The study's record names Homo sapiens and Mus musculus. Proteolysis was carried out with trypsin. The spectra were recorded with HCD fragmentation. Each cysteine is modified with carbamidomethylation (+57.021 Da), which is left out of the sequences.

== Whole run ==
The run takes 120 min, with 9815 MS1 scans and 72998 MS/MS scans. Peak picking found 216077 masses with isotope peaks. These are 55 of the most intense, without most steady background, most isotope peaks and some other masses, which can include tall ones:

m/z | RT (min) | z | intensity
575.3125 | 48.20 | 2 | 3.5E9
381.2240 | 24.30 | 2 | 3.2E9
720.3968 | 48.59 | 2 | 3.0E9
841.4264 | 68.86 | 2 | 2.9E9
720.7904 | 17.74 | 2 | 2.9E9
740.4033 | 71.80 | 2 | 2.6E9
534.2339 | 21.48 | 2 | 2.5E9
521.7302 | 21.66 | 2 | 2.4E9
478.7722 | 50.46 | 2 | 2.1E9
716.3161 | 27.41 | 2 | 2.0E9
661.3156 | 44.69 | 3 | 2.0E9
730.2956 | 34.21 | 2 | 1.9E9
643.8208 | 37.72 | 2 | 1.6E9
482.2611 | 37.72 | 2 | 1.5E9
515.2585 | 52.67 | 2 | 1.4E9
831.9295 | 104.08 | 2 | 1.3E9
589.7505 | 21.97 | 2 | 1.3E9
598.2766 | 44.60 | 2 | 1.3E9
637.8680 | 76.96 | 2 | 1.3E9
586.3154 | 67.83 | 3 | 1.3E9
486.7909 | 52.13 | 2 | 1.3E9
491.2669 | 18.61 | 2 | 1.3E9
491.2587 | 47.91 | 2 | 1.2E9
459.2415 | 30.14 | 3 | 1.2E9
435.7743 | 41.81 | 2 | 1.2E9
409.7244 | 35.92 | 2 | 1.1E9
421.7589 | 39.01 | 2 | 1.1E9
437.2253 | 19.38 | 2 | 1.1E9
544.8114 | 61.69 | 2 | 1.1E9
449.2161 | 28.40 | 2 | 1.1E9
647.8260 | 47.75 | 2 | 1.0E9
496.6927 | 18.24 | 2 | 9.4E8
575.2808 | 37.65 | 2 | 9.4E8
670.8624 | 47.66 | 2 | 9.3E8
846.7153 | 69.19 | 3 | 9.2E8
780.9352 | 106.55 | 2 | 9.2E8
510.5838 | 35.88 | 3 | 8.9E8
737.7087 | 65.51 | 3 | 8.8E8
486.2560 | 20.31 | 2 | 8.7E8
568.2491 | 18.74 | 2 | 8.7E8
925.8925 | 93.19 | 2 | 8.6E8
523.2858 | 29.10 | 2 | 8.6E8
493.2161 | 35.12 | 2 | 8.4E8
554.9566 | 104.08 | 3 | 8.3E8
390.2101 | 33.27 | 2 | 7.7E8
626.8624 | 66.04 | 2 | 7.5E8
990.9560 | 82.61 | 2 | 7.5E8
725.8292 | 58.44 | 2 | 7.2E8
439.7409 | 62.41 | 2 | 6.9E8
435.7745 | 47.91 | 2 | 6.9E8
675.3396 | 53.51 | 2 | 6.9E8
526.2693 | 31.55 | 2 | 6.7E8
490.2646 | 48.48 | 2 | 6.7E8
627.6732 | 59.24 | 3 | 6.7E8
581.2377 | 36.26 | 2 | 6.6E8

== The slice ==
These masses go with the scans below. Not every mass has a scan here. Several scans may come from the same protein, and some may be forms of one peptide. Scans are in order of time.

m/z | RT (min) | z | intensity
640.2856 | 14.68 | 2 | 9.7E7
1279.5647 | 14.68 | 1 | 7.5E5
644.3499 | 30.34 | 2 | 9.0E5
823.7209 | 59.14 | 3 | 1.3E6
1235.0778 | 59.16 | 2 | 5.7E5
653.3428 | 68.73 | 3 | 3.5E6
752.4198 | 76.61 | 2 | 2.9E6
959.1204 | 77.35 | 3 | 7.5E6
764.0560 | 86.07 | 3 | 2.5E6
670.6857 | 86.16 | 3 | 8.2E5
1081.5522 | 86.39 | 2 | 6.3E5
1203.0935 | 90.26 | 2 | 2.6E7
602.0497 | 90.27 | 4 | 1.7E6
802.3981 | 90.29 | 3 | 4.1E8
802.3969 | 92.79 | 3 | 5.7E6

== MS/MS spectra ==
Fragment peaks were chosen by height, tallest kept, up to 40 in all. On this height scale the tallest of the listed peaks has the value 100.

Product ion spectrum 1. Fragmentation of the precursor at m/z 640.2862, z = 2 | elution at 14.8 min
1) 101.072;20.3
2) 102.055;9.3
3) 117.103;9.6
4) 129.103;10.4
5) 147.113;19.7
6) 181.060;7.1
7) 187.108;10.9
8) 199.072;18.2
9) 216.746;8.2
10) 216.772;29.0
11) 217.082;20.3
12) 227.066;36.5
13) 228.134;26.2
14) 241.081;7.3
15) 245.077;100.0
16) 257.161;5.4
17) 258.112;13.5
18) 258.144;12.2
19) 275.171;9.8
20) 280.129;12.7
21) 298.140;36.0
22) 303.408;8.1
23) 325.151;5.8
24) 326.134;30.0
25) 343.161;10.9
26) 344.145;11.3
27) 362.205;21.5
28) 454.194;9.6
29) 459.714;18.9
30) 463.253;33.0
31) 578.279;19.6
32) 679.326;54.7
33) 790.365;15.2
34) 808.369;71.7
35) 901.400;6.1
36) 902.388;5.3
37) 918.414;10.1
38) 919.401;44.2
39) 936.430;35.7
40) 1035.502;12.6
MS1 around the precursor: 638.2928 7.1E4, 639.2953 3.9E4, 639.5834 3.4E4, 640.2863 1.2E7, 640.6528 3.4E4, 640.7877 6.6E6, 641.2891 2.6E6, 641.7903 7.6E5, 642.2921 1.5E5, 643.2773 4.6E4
Candidate peptides:
#1 EDVQETDTSQK, probability 99%
Ion assignments:
y1 147.113
y2 275.171
y3 362.205
y4 463.253
y5 578.279
y6 679.326
y7 808.369
y8 936.430
y9 1035.502
b2 245.077
b3 344.145
y1-H2O 129.103
y2-H2O 257.161
y2-NH3 258.144
y7-H2O 790.365
y8-H2O 918.414
y8-NH3 919.401
y8-H2O(2+) 459.714
b2-H2O 227.066
b3-H2O 326.134
b4-H2O 454.194
a1 102.055
a2 217.082
int(VQ) 228.134
int(DVQ) 343.161
Q immonium 101.072

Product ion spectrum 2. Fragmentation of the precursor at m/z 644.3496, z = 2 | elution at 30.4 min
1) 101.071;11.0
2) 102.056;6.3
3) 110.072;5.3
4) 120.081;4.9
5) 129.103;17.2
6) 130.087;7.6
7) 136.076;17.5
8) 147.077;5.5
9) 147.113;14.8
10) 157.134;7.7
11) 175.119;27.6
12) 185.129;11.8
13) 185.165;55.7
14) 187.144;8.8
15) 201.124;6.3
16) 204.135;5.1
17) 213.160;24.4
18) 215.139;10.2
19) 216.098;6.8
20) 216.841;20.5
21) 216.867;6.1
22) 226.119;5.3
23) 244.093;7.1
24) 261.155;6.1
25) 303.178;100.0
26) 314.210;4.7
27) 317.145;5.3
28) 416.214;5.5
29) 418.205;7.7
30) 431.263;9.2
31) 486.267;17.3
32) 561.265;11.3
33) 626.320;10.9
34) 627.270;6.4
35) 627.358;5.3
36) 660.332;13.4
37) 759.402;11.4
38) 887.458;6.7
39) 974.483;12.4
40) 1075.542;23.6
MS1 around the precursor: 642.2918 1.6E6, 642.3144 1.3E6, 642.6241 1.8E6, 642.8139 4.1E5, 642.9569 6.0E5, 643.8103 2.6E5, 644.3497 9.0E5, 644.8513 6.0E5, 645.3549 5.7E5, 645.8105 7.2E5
Candidate peptides:
#1 VITSQVVNNADK, probability 99%
Ion assignments:
y1 147.113
y5 561.265
y6 660.332
y7 759.402
y8 887.458
y9 974.483
y10 1075.542
b2 213.160
b3 314.210
y1-H2O 129.103
y1-NH3 130.087
a2 185.165
int(TSQ) 317.145
int(TSQV) 416.214
Q immonium 101.071

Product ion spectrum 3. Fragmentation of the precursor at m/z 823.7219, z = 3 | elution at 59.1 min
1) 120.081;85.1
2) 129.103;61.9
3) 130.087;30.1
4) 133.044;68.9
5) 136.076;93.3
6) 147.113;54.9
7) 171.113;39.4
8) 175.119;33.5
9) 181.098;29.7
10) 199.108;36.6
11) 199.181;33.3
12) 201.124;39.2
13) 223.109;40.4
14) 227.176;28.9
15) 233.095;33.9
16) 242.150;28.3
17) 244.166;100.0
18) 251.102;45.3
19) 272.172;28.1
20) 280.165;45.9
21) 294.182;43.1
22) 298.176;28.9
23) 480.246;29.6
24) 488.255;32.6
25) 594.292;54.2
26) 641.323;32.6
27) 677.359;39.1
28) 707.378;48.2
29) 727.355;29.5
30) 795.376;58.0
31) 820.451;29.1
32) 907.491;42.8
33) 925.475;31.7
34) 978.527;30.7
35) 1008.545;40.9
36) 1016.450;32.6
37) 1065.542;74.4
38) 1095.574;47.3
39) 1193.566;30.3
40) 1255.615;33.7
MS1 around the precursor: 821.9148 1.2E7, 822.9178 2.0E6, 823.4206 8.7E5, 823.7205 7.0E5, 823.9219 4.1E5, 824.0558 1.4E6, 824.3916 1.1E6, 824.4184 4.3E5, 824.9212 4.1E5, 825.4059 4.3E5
Candidate peptides:
#1 PTVSQQQSCPTCSTSLLNGEFK, probability 99%
Ion assignments:
y1 147.113
y2 294.182
y4 480.246
y5 594.292
y6 707.378
y7 820.451
y8 907.491
y9 1008.545
y10 1095.574
y11 1255.615
y13(2+) 727.355
b2 199.108
b3 298.176
b6 641.323
b9 1016.450
y1-H2O 129.103
y1-NH3 130.087
b2-H2O 181.098
b3-H2O 280.165
a2 171.113
int(LL-CO) 199.181
int(TV) 201.124
int(LL) 227.176
F immonium 120.081
C(cam) immonium 133.044

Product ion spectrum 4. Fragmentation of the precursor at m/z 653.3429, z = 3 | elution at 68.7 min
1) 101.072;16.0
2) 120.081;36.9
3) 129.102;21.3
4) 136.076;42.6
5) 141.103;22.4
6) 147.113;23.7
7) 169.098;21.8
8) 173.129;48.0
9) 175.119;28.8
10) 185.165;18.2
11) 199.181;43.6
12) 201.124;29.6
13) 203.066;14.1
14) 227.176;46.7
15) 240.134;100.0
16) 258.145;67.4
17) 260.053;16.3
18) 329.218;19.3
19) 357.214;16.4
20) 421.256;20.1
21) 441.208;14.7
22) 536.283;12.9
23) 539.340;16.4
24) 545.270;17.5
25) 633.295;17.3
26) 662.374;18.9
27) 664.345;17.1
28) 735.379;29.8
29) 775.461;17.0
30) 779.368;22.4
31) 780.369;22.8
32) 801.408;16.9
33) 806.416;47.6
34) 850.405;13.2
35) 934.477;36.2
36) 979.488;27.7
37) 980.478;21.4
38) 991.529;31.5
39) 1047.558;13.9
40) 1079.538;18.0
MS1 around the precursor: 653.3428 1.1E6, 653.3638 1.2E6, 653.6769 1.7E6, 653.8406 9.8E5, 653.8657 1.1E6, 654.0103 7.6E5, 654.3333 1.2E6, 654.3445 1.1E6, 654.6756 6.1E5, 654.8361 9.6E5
Candidate peptides:
#1 GSLVPASNANLQAAQDFVR, probability 99%
Ion assignments:
y1 175.119
y3 421.256
y4 536.283
y5 664.345
y6 735.379
y7 806.416
y8 934.477
y9 1047.558
y15(2+) 801.408
b3 258.145
b4 357.214
b3-H2O 240.134
a4 329.218
int(PA-CO) 141.103
int(PA) 169.098
int(SL-CO) 173.129
int(SL) 201.124
int(PASNA) 441.208
Q immonium 101.072
F immonium 120.081

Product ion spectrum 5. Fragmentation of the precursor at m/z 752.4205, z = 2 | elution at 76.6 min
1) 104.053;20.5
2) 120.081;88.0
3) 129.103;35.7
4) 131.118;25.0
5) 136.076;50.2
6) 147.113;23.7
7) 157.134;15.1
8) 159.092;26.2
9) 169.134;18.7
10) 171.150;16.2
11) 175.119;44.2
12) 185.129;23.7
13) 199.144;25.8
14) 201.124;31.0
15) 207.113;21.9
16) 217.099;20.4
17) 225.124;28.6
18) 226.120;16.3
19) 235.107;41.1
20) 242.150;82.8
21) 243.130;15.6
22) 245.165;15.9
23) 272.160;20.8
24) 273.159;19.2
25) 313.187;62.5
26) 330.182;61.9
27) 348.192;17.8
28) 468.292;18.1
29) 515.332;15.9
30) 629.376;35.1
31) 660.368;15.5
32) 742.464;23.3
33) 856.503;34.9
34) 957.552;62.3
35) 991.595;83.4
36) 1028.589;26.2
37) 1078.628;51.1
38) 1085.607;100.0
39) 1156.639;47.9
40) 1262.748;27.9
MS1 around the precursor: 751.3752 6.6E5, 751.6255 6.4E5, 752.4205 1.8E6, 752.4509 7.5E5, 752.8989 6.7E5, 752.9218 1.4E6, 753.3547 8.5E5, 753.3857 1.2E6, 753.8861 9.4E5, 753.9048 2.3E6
Candidate peptides:
#1 FSLAGATNLNGGLLR, probability 99%
Ion assignments:
y1 175.119
y5 515.332
y6 629.376
y7 742.464
y8 856.503
y9 957.552
y10 1028.589
y11 1085.607
y12 1156.639
b2 235.107
b3 348.192
b2-H2O 217.099
b3-H2O 330.182
a2 207.113
int(LA-CO) 157.134
int(LA) 185.129
int(SL) 201.124
int(LAG) 242.150
int(SLA) 272.160
int(LAGA) 313.187
F immonium 120.081

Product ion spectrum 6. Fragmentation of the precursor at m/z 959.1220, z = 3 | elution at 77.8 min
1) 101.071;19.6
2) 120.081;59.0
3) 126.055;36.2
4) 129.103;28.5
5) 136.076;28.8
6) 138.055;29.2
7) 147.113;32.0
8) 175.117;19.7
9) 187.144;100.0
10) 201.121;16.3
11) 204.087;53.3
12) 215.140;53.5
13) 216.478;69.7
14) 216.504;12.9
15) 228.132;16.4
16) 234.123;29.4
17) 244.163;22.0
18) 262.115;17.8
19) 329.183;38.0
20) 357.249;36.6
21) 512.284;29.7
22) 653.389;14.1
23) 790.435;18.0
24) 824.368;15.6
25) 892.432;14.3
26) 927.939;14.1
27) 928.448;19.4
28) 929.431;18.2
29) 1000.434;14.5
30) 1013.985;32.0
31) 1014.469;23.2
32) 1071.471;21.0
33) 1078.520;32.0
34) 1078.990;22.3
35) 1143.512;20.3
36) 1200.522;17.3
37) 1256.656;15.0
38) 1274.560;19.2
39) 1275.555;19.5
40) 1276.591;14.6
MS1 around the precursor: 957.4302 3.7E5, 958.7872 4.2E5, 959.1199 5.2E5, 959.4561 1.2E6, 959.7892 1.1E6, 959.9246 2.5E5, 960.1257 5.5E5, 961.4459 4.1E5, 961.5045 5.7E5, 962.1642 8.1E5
Candidate peptides: unknown

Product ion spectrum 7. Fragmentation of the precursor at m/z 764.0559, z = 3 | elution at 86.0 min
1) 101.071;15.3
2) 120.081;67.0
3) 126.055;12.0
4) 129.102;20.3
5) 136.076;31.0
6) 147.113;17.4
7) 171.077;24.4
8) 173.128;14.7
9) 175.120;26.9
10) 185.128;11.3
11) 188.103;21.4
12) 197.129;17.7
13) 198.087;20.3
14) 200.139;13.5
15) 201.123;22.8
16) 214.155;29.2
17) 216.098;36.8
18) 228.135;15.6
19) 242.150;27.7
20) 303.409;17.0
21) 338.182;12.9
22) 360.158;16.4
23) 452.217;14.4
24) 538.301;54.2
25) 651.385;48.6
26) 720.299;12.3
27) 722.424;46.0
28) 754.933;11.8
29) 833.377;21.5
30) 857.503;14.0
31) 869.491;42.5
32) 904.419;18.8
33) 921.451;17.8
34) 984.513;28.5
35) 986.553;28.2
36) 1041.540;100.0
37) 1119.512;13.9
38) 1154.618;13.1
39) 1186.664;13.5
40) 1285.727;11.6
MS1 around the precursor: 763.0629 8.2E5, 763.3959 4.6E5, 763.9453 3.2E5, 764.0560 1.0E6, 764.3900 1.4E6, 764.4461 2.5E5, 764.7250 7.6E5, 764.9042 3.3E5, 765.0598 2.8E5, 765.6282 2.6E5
Candidate peptides:
#1 QSPASHEIATNLGDFAISLYR, probability 99%
Ion assignments:
y1 175.120
y2 338.182
y4 538.301
y5 651.385
y6 722.424
y7 869.491
y8 984.513
y9 1041.540
y10 1154.618
b2 216.098
b9 921.451
b2-H2O 198.087
b7-NH3 720.299
b7-H2O(2+) 360.158
b8-NH3 833.377
b9-NH3 904.419
b9-H2O(2+) 452.217
b11-NH3 1119.512
a1 101.071
a2 188.103
int(IS-CO) 173.128
int(IA) 185.128
int(NL-CO) 200.139
int(IS) 201.123
int(NL) 228.135
F immonium 120.081
Y immonium 136.076

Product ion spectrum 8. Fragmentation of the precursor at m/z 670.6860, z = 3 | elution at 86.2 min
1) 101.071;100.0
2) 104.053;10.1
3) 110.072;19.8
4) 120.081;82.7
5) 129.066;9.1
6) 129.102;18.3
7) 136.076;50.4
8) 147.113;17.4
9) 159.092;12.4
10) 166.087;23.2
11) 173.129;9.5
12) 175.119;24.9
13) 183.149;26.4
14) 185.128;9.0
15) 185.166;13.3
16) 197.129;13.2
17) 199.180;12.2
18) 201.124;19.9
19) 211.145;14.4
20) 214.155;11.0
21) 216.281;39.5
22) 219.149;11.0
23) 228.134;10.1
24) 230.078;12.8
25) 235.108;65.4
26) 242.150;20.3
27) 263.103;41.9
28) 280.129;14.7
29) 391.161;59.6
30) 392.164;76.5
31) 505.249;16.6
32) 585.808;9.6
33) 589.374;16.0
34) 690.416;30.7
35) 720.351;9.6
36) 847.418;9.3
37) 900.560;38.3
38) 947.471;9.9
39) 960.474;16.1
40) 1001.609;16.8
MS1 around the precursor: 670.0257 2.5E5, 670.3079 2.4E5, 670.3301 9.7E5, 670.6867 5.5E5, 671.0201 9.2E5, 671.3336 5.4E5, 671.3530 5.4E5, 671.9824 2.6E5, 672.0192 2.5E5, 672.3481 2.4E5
Candidate peptides:
#1 M[Oxidation]SLDYHFVTPLTSLTIR, probability 90%
Ion assignments:
y1 175.119
y5 589.374
y6 690.416
y8 900.560
y9 1001.609
M immonium 104.053
H immonium 110.072
F immonium 120.081
Y immonium 136.076

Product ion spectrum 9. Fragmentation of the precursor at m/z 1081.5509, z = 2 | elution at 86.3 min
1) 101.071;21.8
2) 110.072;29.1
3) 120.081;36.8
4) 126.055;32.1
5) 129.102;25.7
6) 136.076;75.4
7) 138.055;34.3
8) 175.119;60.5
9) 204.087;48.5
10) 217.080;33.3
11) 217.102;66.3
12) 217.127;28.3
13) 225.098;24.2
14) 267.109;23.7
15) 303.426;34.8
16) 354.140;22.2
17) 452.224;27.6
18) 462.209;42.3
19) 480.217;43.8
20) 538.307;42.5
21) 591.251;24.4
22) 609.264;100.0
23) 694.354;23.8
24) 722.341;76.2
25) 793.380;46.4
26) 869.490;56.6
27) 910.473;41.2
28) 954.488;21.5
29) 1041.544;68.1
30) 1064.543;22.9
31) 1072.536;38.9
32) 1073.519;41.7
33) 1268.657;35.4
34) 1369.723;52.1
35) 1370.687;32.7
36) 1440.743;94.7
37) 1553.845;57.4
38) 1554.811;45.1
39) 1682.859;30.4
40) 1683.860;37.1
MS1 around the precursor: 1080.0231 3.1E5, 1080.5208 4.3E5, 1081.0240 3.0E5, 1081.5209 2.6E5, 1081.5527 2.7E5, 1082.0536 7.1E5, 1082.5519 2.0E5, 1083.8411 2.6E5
Compared with scan 7, this peptide measures about 128.06 Da lighter. Shared peaks include that scan's y1, y4, y7 and y9. Moved by the same mass: scan 7's b9 to 793.380 (b8 here).
Candidate peptides:
#1 SPASHEIATNLGDFAISLYR, probability 99%
Ion assignments:
y1 175.119
y4 538.307
y7 869.490
y9 1041.544
y11 1268.657
y12 1369.723
y13 1440.743
y14 1553.845
y15 1682.859
y16(2+) 910.473
b5 480.217
b6 609.264
b7 722.341
b8 793.380
b5-H2O 462.209
b6-H2O 591.251
a5 452.224
a7 694.354
precursor-H2O(2+) 1072.536
int(SH) 225.098
int(HE) 267.109
int(SHE) 354.140
H immonium 110.072
F immonium 120.081
Y immonium 136.076
y15 iso1 1683.860

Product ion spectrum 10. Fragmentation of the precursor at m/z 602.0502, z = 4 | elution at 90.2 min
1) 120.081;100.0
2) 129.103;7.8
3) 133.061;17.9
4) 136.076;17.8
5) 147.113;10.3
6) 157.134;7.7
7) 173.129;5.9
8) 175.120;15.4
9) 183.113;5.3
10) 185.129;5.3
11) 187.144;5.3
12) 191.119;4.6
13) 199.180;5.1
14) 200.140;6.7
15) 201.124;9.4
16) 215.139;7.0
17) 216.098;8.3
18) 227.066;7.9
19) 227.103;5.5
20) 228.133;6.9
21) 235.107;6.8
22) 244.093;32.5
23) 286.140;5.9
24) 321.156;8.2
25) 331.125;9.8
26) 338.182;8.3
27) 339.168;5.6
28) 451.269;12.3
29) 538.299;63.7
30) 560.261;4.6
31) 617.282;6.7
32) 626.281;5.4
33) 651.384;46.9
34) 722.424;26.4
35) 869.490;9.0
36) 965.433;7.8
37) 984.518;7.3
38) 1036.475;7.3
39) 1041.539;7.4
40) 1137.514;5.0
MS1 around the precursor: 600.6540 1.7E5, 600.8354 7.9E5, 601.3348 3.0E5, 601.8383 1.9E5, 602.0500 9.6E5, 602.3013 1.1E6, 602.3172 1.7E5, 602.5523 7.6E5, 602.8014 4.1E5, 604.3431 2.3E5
Against scan 7, this peptide measures about 115.03 Da heavier. Shared peaks include that scan's y1, y2, y4, y5, y6, y7, y8 and y9. Shifted by that mass: scan 7's b2 to 331.125 (b3 here), b9 to 1036.475 (b10 here).
Candidate peptides:
#1 DQSPASHEIATNLGDFAISLYR, probability 99%
Ion assignments:
y1 175.120
y2 338.182
y3 451.269
y4 538.299
y5 651.384
y6 722.424
y7 869.490
y8 984.518
y9 1041.539
b2 244.093
b3 331.125
b9 965.433
b10 1036.475
b11 1137.514
b12(2+) 626.281
y2-NH3 321.156
b2-NH3 227.066
b11-H2O(2+) 560.261
b12-H2O(2+) 617.282
a2 216.098
int(IA-CO) 157.134
int(IS-CO) 173.129
int(IS-H2O) 183.113
int(IA) 185.129
int(NL-CO) 200.140
int(IS) 201.124
int(NL) 228.133
int(LGD) 286.140
F immonium 120.081
Y immonium 136.076

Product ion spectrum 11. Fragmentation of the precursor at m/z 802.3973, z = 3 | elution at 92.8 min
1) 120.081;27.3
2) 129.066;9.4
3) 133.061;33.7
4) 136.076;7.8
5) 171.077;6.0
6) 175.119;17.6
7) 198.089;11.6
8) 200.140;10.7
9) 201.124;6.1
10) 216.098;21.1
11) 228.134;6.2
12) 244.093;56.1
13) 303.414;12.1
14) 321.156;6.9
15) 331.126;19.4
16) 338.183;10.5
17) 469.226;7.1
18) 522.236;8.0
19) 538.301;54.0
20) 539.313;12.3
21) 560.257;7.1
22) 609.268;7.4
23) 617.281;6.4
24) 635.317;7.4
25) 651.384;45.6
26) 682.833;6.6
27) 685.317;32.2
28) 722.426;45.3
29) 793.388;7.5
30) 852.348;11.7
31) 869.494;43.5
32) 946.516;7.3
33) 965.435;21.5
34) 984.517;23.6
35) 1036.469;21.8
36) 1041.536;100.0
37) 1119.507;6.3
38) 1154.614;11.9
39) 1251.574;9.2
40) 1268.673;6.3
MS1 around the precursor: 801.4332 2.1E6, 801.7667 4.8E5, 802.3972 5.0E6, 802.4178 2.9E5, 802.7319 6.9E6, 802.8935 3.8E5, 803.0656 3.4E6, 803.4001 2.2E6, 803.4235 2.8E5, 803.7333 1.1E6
The same neutral mass as scan 10, at another charge, but 3 min later. The peaks in common include that scan's y1, y2, y4, y5, y6, y7, y8 and y9.
Candidate peptides:
#1 DQSPASHEIATNLGDFAISLYR, probability 99%
Ion assignments:
y1 175.119
y2 338.183
y4 538.301
y5 651.384
y6 722.426
y7 869.494
y8 984.517
y9 1041.536
y10 1154.614
y11 1268.673
b2 244.093
b3 331.126
b8 852.348
b9 965.435
b10 1036.469
b12 1251.574
b13(2+) 682.833
y2-NH3 321.156
b11-H2O 1119.507
b11-H2O(2+) 560.257
b12-H2O(2+) 617.281
a2 216.098
int(NL-CO) 200.140
int(IS) 201.124
int(NL) 228.134
int(PASHE) 522.236
int(PASHEI) 635.317
F immonium 120.081
Y immonium 136.076

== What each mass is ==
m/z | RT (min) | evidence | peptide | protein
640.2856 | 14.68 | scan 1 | EDVQETDTSQK | Serpina1a (or a close relative)
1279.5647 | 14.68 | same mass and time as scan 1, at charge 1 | EDVQETDTSQK | Serpina1a (or a close relative)
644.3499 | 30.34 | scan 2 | VITSQVVNNADK | Itih1
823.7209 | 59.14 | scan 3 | PTVSQQQSCPTCSTSLLNGEFK | Itih1
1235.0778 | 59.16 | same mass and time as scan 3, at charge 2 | PTVSQQQSCPTCSTSLLNGEFK | Itih1
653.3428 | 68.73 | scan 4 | GSLVPASNANLQAAQDFVR | Itih1
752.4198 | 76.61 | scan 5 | FSLAGATNLNGGLLR | Itih1
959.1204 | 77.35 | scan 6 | unknown | -
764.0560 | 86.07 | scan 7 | QSPASHEIATNLGDFAISLYR | Serpina1a (or a close relative)
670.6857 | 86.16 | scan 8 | M[Oxidation]SLDYHFVTPLTSLTIR | Itih1
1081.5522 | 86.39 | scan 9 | SPASHEIATNLGDFAISLYR | Serpina1a (or a close relative)
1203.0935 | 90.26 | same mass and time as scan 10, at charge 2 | DQSPASHEIATNLGDFAISLYR | Serpina1a (or a close relative)
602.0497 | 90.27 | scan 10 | DQSPASHEIATNLGDFAISLYR | Serpina1a (or a close relative)
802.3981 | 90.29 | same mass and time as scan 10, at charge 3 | DQSPASHEIATNLGDFAISLYR | Serpina1a (or a close relative)
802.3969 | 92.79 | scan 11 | DQSPASHEIATNLGDFAISLYR | Serpina1a (or a close relative)

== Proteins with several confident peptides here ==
- Scans 1, 7, 9, 10 and 11: 4 peptides of Alpha-1-antitrypsin 1-1 (Serpina1a, P07758, Mus musculus). These scans cover residues 25-57 of its 413 residues. Each could also come from a close relative.
- Scans 2, 3, 4, 5 and 8: 5 peptides of Inter-alpha-trypsin inhibitor heavy chain H1 (Itih1, Q61702, Mus musculus). These scans cover residues 67-78, 233-254, 339-357, 359-373 and 593-609 of its 907 residues.